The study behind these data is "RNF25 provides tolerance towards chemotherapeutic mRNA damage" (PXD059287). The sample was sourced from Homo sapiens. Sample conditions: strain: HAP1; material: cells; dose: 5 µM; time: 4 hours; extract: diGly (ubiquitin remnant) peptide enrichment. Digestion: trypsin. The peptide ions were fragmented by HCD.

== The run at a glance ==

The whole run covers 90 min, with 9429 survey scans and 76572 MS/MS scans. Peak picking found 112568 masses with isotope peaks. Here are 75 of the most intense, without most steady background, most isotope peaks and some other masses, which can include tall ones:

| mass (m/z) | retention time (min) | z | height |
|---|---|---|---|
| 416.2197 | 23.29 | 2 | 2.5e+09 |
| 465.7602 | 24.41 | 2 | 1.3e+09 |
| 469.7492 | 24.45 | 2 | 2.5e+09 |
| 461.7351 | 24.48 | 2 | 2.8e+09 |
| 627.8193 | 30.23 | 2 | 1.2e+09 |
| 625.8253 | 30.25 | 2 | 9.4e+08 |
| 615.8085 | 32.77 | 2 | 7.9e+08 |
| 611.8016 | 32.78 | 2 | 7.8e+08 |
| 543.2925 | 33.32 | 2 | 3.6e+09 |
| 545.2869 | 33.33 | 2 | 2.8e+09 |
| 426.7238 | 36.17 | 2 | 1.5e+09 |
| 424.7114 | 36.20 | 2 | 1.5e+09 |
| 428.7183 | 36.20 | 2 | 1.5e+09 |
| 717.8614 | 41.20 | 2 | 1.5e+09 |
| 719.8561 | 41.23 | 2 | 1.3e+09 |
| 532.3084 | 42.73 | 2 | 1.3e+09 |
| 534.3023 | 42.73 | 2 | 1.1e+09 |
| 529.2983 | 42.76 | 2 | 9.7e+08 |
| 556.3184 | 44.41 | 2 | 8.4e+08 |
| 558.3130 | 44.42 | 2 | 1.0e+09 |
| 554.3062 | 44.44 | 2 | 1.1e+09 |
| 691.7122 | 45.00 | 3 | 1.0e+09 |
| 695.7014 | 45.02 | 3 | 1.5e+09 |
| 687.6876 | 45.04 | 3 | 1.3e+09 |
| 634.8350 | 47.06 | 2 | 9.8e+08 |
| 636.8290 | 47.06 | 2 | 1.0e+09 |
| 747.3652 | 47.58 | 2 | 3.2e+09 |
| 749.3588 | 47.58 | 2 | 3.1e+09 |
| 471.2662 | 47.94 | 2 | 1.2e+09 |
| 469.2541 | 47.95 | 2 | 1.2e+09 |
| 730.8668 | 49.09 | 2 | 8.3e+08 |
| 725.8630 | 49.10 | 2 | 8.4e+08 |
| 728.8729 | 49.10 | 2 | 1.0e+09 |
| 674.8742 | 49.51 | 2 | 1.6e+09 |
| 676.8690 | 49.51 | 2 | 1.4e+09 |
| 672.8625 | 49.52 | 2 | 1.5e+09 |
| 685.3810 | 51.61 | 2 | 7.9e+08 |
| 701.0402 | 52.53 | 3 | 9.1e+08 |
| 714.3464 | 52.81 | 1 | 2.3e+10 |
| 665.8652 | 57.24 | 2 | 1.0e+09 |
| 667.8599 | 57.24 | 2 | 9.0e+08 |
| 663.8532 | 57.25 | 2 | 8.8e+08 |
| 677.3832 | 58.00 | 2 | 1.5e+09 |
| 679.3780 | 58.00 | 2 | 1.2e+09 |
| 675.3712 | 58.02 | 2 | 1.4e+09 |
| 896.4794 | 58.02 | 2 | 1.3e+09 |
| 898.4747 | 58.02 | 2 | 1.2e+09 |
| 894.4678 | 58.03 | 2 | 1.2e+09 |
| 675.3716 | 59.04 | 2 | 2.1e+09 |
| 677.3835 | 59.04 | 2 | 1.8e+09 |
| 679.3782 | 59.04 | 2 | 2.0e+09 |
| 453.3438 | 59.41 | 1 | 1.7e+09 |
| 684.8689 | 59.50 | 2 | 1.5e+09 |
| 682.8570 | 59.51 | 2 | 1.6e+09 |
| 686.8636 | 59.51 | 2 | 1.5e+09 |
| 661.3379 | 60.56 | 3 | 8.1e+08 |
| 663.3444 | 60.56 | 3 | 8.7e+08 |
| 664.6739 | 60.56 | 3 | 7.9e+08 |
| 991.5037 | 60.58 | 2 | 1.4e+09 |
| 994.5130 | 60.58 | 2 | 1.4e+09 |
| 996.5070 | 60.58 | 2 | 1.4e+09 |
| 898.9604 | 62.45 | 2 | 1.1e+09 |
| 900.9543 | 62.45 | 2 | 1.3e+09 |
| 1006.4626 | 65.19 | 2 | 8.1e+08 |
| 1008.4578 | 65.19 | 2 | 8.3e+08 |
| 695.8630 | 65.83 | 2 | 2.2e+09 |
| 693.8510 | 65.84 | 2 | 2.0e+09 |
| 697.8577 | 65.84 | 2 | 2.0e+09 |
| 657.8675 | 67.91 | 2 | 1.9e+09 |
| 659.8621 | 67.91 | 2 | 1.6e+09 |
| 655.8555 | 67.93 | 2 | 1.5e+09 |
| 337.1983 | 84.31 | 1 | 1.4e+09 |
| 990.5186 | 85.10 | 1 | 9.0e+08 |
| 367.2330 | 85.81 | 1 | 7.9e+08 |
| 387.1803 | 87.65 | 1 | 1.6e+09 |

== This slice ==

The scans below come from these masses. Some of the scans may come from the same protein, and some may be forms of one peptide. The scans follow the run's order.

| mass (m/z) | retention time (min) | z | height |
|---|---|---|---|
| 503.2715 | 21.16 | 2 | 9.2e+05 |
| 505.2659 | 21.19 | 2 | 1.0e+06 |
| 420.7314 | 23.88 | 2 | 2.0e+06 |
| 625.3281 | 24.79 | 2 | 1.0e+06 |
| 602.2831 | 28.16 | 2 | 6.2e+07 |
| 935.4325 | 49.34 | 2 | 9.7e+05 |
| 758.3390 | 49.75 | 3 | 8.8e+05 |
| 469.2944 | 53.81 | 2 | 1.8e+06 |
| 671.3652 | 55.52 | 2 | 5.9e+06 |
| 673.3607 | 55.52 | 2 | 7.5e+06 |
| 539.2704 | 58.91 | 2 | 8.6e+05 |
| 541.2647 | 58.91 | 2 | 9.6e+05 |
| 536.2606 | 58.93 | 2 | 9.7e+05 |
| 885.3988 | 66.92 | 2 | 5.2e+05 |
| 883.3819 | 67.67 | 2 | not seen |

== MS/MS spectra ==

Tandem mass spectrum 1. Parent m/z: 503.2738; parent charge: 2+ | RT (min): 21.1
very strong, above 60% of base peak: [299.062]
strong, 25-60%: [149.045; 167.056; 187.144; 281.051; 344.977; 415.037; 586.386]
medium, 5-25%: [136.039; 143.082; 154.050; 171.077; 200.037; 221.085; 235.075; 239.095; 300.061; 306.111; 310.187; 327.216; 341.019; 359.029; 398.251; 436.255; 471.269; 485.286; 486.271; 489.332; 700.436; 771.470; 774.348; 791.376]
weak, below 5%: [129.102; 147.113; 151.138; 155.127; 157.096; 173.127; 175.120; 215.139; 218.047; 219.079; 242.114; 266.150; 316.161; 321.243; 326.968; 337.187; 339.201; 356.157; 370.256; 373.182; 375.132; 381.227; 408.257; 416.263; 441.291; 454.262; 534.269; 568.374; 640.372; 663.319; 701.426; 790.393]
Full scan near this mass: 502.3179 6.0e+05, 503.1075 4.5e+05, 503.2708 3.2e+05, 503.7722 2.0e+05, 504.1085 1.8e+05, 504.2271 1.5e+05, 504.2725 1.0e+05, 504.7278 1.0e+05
Best match: SM[Oxidation]ANPPAAVK[Label:2H(4)]
How sure: 0.99
Marked peaks: 586.39 [y6], 235.08 [b2], 771.47 [y8], 171.08 [b2-CH4SO], 700.44 [y7], 306.11 [b3], 489.33 [y5], 471.27 [prec-CH4SO^2], 151.14 [y1], 242.11 [b3-CH4SO], 356.16 [b4-CH4SO], 321.24 [y3]

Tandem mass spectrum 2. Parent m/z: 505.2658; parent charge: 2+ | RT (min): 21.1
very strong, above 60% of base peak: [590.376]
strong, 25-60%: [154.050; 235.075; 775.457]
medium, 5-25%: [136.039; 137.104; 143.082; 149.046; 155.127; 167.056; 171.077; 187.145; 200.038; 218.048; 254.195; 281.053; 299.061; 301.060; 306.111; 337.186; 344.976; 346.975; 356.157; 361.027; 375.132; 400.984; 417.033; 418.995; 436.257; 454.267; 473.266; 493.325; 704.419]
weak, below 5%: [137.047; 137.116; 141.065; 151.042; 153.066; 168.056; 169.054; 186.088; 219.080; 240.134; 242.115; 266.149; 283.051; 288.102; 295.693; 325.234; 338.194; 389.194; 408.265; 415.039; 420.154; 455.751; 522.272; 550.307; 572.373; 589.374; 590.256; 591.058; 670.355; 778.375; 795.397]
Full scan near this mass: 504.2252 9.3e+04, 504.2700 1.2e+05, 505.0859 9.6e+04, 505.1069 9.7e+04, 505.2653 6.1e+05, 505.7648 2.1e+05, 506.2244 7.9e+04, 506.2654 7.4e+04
Relative to scan 1, this peptide measures about 3.98 Da heavier. The peaks in common include scan 1's b2 and b3. Shifted by that mass: that scan's y1 to 155.13, y3 to 325.23, y5 to 493.33, y6 to 590.38, y7 to 704.42.
Best match: SM[Oxidation]ANPPAAVK[Label:13C(6)15N(2)]
How sure: 0.99
Marked peaks: 590.38 [y6], 235.08 [b2], 775.46 [y8], 171.08 [b2-CH4SO], 704.42 [y7], 337.19 [int. PPAA], 493.33 [y5], 306.11 [b3], 155.13 [y1], 436.26 [int. PPAAV], 473.27 [prec-CH4SO^2], 356.16 [b4-CH4SO], 254.20 [y2], 266.15 [int. PPA], 137.12 [y1-H2O], 242.12 [b3-CH4SO], 295.69 [y6^2], 240.13 [int. PAA], 325.23 [y3], 288.10 [b3-H2O], 420.15 [b4]

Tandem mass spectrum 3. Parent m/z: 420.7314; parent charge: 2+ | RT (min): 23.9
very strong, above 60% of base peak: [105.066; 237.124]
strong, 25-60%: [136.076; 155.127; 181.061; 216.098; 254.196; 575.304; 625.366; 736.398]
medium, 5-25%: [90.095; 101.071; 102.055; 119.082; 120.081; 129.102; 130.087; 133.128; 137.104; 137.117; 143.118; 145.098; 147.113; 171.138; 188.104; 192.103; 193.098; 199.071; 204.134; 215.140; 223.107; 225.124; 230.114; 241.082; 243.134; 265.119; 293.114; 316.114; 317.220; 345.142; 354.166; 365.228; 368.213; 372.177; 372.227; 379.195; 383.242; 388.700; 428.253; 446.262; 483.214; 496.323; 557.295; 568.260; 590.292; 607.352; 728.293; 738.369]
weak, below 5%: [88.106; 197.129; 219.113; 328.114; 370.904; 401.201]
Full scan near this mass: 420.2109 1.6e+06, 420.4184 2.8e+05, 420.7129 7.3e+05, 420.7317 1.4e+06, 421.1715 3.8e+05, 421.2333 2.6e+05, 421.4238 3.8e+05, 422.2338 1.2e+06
Best match: SQELEVK[Label:13C(6)15N(2)]
How sure: 0.99
Marked peaks: 254.20 [y2], 625.37 [y5], 216.10 [b2], 155.13 [y1], 736.40 [y6-NH3], 137.12 [y1-H2O], 101.07 [imm Q], 496.32 [y4], 354.17 [int. ELE-H2O], 372.18 [int. ELE], 607.35 [y5-H2O], 365.23 [y3-H2O], 102.06 [imm E], 368.21 [y6-H2O^2], 383.24 [y3], 199.07 [b2-NH3], 345.14 [b3], 188.10 [a2], 328.11 [b3-NH3]

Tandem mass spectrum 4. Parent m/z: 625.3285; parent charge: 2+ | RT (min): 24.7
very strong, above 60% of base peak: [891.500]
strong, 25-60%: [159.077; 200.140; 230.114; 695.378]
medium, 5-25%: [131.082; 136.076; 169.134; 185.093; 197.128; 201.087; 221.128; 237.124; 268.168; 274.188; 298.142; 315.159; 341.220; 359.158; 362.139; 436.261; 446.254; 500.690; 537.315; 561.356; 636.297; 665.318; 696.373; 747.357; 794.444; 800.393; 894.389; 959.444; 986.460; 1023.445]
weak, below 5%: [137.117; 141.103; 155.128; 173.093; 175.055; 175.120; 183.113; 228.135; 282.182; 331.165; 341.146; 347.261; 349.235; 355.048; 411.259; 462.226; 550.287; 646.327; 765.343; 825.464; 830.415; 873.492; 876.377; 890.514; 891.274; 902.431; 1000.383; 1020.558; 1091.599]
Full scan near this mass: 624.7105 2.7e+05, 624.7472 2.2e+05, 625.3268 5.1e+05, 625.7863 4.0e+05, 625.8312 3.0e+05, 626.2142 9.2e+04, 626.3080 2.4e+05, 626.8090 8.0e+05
Best match: SAAEPVASTPASR[Label:13C(6)]
How sure: 0.99
Marked peaks: 891.50 [y9], 695.38 [y7], 230.11 [b3], 159.08 [b2], 446.25 [y9^2], 201.09 [int. AE], 169.13 [int. PV-CO], 794.44 [y8], 436.26 [y4], 359.16 [b4], 197.13 [int. PV], 131.08 [a2], 298.14 [int. AEP], 268.17 [y2], 537.32 [y5], 331.17 [a4], 173.09 [int. AE-CO], 341.15 [b4-H2O], 873.49 [y9-H2O]

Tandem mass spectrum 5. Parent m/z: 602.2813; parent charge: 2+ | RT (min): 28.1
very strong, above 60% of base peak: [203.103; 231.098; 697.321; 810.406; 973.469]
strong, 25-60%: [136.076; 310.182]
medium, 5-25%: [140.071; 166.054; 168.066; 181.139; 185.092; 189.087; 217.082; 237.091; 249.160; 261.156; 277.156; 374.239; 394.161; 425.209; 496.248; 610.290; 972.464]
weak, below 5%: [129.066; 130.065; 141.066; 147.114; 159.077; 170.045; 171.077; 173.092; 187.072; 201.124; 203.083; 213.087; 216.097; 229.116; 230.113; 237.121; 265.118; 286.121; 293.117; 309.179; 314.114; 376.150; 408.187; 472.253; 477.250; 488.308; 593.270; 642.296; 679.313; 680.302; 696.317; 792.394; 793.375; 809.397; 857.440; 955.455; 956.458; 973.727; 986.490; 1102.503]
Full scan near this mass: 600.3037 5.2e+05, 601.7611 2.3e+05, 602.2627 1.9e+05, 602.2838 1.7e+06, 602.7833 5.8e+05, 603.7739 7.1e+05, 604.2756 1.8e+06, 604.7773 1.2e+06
Best match: TEYLSNADER[Label:13C(6)]
How sure: 0.99
Marked peaks: 231.10 [b2], 697.32 [y6], 973.47 [y8], 203.10 [a2], 810.41 [y7], 136.08 [imm Y], 310.18 [y2], 394.16 [b3], 249.16 [int. YL-CO], 610.29 [y5], 181.14 [y1], 496.25 [y4], 277.16 [int. YL], 425.21 [y3], 1102.50 [y9], 201.12 [int. LS], 792.39 [y7-H2O], 159.08 [int. AD-CO], 679.31 [y6-H2O], 213.09 [b2-H2O], 955.46 [y8-H2O], 376.15 [b3-H2O], 793.38 [y7-NH3], 187.07 [int. AD]

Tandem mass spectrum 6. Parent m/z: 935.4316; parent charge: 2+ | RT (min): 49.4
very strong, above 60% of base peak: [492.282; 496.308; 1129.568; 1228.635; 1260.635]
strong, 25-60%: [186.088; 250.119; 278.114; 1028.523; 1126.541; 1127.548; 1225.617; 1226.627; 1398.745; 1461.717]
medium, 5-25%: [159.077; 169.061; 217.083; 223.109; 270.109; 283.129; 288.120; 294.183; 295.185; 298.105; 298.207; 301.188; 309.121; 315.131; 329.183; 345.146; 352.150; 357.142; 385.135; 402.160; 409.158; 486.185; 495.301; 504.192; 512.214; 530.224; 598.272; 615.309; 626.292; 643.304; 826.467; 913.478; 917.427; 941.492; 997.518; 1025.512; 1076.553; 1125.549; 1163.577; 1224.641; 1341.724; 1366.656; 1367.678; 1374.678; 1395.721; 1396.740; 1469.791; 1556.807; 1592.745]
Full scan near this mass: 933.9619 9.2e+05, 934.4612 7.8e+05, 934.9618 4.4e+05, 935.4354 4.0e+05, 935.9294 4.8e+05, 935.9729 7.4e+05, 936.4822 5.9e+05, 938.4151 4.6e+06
Best match: NYMSNPSYNYEIVNR[Label:13C(6)]
How sure: 0.99
Marked peaks: 1260.64 [y10], 250.12 [a2], 1461.72 [y12], 278.11 [b2], 1374.68 [y11], 409.16 [b3], 1163.58 [y9], 913.48 [y7], 295.19 [y2], 1592.75 [y13], 1076.55 [y8]

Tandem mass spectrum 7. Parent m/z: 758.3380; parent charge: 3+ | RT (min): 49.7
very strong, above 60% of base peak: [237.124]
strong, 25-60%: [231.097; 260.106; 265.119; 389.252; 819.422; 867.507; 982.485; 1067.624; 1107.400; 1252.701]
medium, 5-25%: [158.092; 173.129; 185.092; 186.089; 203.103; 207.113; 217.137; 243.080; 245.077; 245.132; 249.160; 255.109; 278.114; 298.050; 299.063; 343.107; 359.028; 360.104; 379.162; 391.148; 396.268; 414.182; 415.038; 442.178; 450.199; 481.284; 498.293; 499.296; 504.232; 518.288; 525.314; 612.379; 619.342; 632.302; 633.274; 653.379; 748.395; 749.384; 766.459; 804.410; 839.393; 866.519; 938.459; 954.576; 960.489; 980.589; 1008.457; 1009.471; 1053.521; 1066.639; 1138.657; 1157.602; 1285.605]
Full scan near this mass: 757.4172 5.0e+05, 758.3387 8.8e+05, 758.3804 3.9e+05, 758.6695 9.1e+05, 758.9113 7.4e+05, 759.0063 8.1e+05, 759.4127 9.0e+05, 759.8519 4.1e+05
Best match: MQMLEDEDDLAYAETEK[GG]K
How sure: 0.90
Could also be: MQMLEDEDDLAYAETEKK[GG] (confidence 0.05)
Localization is not certain.
Marked peaks (first sequence): 819.42 [y6], 982.49 [y7], 260.11 [b2], 389.25 [y2], 1107.40 [b9], 619.34 [y4], 1053.52 [y8], 391.15 [b3], 504.23 [b4], 243.08 [b2-NH3], 633.27 [b5], 360.10 [int. DED]

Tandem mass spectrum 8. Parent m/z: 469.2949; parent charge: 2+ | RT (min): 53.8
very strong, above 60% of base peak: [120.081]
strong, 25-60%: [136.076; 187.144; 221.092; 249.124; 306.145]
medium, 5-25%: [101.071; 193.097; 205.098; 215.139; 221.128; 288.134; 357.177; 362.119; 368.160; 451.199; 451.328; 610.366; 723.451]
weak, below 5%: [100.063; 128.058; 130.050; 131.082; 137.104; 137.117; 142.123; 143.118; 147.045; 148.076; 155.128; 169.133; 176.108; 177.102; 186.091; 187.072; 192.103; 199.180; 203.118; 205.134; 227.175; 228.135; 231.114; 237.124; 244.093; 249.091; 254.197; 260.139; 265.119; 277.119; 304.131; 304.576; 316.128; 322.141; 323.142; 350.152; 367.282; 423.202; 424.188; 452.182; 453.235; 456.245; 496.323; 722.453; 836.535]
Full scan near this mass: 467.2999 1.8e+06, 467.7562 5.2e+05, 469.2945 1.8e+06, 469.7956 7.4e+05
Best match: TLINELVK[Label:13C(6)15N(2)]
How sure: 0.99
Marked peaks: 187.14 [a2], 723.45 [y6], 357.18 [int. INE], 215.14 [b2], 610.37 [y5], 254.20 [y2], 155.13 [y1], 456.25 [int. NELV], 367.28 [y3], 836.54 [y7], 496.32 [y4], 137.12 [y1-H2O]

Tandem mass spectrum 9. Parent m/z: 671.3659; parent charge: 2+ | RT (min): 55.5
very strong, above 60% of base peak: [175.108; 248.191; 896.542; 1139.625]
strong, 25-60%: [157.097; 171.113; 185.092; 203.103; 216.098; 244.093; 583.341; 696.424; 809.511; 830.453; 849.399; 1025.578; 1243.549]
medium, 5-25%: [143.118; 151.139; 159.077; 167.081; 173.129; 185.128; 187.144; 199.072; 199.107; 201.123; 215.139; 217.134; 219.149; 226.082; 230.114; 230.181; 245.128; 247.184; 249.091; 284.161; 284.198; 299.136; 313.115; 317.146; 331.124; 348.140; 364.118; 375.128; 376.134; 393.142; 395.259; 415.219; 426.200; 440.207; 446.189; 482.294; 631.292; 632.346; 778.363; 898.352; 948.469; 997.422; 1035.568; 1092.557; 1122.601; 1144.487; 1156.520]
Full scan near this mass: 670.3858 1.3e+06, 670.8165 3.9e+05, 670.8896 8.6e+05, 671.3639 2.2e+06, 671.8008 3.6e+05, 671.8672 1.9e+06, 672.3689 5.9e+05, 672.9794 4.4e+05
Best match: TTNESLLTSFPK[Label:2H(4)]
How sure: 0.99
Marked peaks: 248.19 [y2], 175.11 [a2], 896.54 [y8], 1139.63 [y10], 203.10 [b2], 696.42 [y6], 583.34 [y5], 185.09 [b2-H2O], 809.51 [y7], 244.09 [int. NE], 216.10 [int. TN], 1025.58 [y9], 395.26 [y3], 482.29 [y4], 226.08 [int. NE-H2O], 313.12 [int. NES-H2O], 187.14 [int. LT-CO], 217.13 [int. FP-CO], 151.14 [y1], 230.18 [y2-H2O], 215.14 [int. LT], 331.12 [int. NES], 299.14 [b3-H2O], 1122.60 [y10-NH3], 446.19 [b4], 245.13 [int. FP], 201.12 [int. SL], 317.15 [b3], 173.13 [int. SL-CO]

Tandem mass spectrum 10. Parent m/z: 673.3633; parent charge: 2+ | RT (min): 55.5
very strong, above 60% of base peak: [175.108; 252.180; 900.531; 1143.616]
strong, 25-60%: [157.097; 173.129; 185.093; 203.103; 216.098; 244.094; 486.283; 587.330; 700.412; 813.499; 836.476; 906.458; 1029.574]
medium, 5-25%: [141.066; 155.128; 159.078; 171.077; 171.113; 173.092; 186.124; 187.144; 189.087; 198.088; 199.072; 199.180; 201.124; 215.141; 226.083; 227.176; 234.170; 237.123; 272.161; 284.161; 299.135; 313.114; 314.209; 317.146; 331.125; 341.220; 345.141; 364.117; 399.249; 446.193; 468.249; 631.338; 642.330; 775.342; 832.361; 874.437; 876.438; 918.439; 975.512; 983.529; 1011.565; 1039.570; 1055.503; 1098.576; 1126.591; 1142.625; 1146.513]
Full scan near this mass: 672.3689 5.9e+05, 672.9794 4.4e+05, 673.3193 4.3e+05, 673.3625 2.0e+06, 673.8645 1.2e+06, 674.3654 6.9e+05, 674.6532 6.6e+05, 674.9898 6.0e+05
Relative to scan 9, this peptide measures about 3.99 Da heavier. Recurring here: that scan's b2, b3 and b4. Shifted by that mass: that scan's y1 to 155.13, y2 to 252.18, y3 to 399.25, y4 to 486.28, y5 to 587.33.
Best match: TTNESLLTSFPK[Label:13C(6)15N(2)]
How sure: 0.99
Marked peaks: 252.18 [y2], 175.11 [a2], 900.53 [y8], 1143.62 [y10], 700.41 [y6], 587.33 [y5], 203.10 [b2], 813.50 [y7], 1029.57 [y9], 244.09 [int. NE], 216.10 [int. TN], 185.09 [b2-H2O], 486.28 [y4], 173.13 [int. SL-CO], 399.25 [y3], 201.12 [int. SL], 199.18 [int. LL-CO], 226.08 [int. NE-H2O], 1126.59 [y10-NH3], 313.11 [int. NES-H2O], 227.18 [int. LL], 234.17 [y2-H2O], 299.14 [b3-H2O], 331.13 [int. NES], 187.14 [int. LT-CO], 155.13 [y1], 171.08 [int. TS-H2O], 215.14 [int. LT], 317.15 [b3], 446.19 [b4], 1011.57 [y9-H2O], 345.14 [int. TNE], 189.09 [int. TS], 314.21 [int. SLL], 198.09 [int. TN-H2O]

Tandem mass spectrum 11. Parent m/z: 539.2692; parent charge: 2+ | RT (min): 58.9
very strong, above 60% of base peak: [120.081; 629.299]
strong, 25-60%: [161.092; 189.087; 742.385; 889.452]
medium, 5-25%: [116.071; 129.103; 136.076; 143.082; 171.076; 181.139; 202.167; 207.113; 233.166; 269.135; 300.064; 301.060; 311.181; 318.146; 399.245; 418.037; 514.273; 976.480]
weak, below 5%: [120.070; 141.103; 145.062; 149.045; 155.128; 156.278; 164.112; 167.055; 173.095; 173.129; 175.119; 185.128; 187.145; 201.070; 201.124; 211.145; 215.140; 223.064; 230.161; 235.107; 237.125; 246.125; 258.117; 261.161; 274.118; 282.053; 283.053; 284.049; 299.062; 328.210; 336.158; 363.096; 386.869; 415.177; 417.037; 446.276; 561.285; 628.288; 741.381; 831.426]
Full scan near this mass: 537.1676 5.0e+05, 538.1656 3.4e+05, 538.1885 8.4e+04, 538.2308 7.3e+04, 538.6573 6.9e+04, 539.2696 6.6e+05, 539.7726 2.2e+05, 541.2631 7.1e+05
Best match: TSFLDDAFR[Label:13C(6)]
How sure: 0.99
Marked peaks: 120.08 [imm F], 629.30 [y5], 742.39 [y6], 889.45 [y7], 161.09 [a2], 189.09 [b2], 399.25 [y3], 514.27 [y4], 318.15 [b3-H2O], 233.17 [int. FL-CO], 207.11 [int. SF-CO], 181.14 [y1], 976.48 [y8], 311.18 [y2-NH3], 171.08 [b2-H2O], 235.11 [int. SF], 336.16 [b3], 261.16 [int. FL], 328.21 [y2], 164.11 [y1-NH3]

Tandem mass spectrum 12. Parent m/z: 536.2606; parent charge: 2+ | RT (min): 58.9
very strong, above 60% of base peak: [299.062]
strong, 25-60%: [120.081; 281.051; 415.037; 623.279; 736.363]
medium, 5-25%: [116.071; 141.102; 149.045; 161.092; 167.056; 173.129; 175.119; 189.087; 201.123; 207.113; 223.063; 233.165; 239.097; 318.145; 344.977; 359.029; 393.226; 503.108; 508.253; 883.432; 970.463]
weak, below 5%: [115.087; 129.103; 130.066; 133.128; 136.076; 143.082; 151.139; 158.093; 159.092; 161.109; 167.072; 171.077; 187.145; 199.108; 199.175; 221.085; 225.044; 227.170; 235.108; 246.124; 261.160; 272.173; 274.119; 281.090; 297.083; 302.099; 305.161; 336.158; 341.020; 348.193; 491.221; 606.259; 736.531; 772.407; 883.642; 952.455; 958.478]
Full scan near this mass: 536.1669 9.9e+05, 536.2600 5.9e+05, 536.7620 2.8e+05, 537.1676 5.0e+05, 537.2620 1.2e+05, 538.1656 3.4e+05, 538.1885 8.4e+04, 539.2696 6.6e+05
Against scan 11, the neutral mass is about 6.02 Da lighter. The peaks in common include that scan's b2 and b3. Moved by the same mass: that scan's y1 to 175.12, y3 to 393.23, y4 to 508.25, y5 to 623.28, y6 to 736.36.
Best match: TSFLDDAFR
How sure: 0.99
Marked peaks: 120.08 [imm F], 623.28 [y5], 736.36 [y6], 883.43 [y7], 161.09 [a2], 189.09 [b2], 508.25 [y4], 393.23 [y3], 318.15 [b3-H2O], 175.12 [y1], 970.46 [y8], 348.19 [int. SFL], 171.08 [b2-H2O], 305.16 [y2-NH3], 336.16 [b3], 952.46 [y8-H2O], 158.09 [y1-NH3], 302.10 [int. DDA], 606.26 [y5-NH3], 491.22 [y4-NH3]

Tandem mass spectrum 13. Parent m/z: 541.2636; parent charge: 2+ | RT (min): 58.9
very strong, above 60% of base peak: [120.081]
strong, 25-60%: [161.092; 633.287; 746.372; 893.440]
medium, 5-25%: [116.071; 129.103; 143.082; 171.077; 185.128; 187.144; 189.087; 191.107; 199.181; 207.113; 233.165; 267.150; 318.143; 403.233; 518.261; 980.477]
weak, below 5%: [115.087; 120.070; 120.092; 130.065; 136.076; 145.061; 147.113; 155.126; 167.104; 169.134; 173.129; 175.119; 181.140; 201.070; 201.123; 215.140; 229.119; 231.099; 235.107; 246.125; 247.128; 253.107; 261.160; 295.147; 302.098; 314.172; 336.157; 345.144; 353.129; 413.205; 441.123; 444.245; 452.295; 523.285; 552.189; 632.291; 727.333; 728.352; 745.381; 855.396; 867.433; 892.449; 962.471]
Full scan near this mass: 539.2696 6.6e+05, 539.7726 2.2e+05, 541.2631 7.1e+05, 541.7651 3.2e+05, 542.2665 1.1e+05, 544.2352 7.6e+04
Compared with scan 12, this peptide measures about 10.01 Da heavier. The peaks in common include that scan's b2 and b3. Moved by the same mass: scan 12's y1 to 185.13, y3 to 403.23, y4 to 518.26, y5 to 633.29, y6 to 746.37.
Best match: TSFLDDAFR[Label:13C(6)15N(4)]
How sure: 0.99
Marked peaks: 120.08 [imm F], 633.29 [y5], 746.37 [y6], 893.44 [y7], 161.09 [a2], 518.26 [y4], 403.23 [y3], 189.09 [b2], 233.17 [int. FL-CO], 318.14 [b3-H2O], 207.11 [int. SF-CO], 185.13 [y1], 980.48 [y8], 171.08 [b2-H2O], 261.16 [int. FL], 235.11 [int. SF], 336.16 [b3], 962.47 [y8-H2O], 302.10 [int. DDA], 201.12 [int. LD-CO], 229.12 [int. LD]

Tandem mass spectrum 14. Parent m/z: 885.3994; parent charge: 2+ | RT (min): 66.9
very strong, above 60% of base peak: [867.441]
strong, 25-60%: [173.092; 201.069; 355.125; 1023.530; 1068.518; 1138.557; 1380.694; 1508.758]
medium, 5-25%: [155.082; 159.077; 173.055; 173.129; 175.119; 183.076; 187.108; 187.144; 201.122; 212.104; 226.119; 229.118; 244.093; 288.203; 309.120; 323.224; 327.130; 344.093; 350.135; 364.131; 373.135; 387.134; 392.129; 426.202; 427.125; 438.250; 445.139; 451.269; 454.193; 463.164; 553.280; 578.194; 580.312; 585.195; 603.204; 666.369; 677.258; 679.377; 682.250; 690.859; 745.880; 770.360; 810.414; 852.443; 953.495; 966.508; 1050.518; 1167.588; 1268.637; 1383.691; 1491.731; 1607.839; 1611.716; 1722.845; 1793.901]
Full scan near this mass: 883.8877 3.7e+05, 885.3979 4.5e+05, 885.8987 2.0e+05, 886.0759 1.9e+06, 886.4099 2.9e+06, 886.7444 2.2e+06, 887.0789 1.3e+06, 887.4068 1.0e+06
Best match: SAC[+125.0477]DTVDTWLDDTAK[+4.0251]
How sure: 0.90
Marked peaks: 1068.52 [y9], 1167.59 [y10], 953.50 [y8], 553.28 [y5], 852.44 [y7], 1268.64 [y11], 666.37 [y6], 159.08 [b2], 438.25 [y4], 1050.52 [y9-H2O], 323.22 [y3], 1611.72 [y13], 387.13 [b3], 585.20 [b5-H2O], 603.20 [b5]

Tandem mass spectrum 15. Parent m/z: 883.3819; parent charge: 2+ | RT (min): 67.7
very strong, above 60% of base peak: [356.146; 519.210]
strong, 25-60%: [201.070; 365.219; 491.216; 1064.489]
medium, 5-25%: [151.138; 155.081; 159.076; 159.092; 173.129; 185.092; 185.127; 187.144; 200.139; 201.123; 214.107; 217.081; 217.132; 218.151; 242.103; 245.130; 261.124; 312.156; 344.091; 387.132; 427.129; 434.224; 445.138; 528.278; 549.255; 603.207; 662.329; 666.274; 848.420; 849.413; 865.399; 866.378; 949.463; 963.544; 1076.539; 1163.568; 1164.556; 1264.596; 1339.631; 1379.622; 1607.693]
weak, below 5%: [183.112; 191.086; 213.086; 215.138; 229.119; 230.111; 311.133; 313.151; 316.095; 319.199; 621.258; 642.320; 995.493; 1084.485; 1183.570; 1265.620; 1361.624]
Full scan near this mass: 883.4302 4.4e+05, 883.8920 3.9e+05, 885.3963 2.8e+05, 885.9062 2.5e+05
Compared with scan 14, the neutral mass is about 4.04 Da lighter. The peaks in common include that scan's b2, b3 and b5. Moved by the same mass: scan 14's y4 to 434.22, y5 to 549.26, y6 to 662.33, y7 to 848.42, y8 to 949.46.
Best match: SAC[+125.0477]DTVDTWLDDTAK
How sure: 0.90
Marked peaks: 1064.49 [y9], 218.15 [y2], 1163.57 [y10], 949.46 [y8], 549.26 [y5], 848.42 [y7], 1379.62 [y12], 662.33 [y6], 445.14 [int. C[+125.0477]DT], 159.08 [b2], 201.12 [y2-NH3], 1264.60 [y11], 427.13 [int. C[+125.0477]DT-H2O], 434.22 [y4], 159.09 [imm W], 387.13 [b3], 603.21 [b5], 200.14 [y2-H2O], 1607.69 [y13], 1361.62 [y12-H2O], 319.20 [y3]

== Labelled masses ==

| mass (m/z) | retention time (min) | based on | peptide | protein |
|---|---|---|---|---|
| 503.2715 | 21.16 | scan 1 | SM[Oxidation]ANPPAAVK[Label:2H(4)] | DYNC1H1 |
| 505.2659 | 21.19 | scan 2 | SM[Oxidation]ANPPAAVK[Label:13C(6)15N(2)] | DYNC1H1 |
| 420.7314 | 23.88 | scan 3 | SQELEVK[Label:13C(6)15N(2)] | DYNC1H1 |
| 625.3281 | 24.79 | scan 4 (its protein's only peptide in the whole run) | SAAEPVASTPASR[Label:13C(6)] | CSNK1E (rests on one peptide) |
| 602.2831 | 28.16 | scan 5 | TEYLSNADER[Label:13C(6)] | DYNC1H1 |
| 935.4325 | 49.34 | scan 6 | NYMSNPSYNYEIVNR[Label:13C(6)] | DYNC1H1 |
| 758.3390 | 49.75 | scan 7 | MQMLEDEDDLAYAETEK[GG]K (site uncertain) | DYNC1H1 |
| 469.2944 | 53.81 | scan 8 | TLINELVK[Label:13C(6)15N(2)] | DYNC1H1 |
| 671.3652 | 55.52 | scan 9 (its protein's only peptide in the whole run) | TTNESLLTSFPK[Label:2H(4)] | RB1CC1 (rests on one peptide) |
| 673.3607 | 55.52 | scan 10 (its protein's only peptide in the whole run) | TTNESLLTSFPK[Label:13C(6)15N(2)] | RB1CC1 (rests on one peptide) |
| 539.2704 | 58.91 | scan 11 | TSFLDDAFR[Label:13C(6)] | DYNC1H1 |
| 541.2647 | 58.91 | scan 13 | TSFLDDAFR[Label:13C(6)15N(4)] | DYNC1H1 |
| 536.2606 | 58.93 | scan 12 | TSFLDDAFR | DYNC1H1 |
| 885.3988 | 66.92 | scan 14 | SAC[+125.0477]DTVDTWLDDTAK[+4.0251] | DYNC1H1 |
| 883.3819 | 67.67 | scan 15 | SAC[+125.0477]DTVDTWLDDTAK | DYNC1H1 |

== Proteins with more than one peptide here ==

- Scans 1, 2, 3, 5, 6, 7, 8, 11, 12, 13, 14 and 15: 8 peptides of Cytoplasmic dynein 1 heavy chain 1 (DYNC1H1, Q14204). These scans cover residues 3226-3232, 3309-3318, 3370-3384, 3550-3559, 3612-3620, 4214-4228, 4346-4363 and 4450-4457 of its 4646 residues.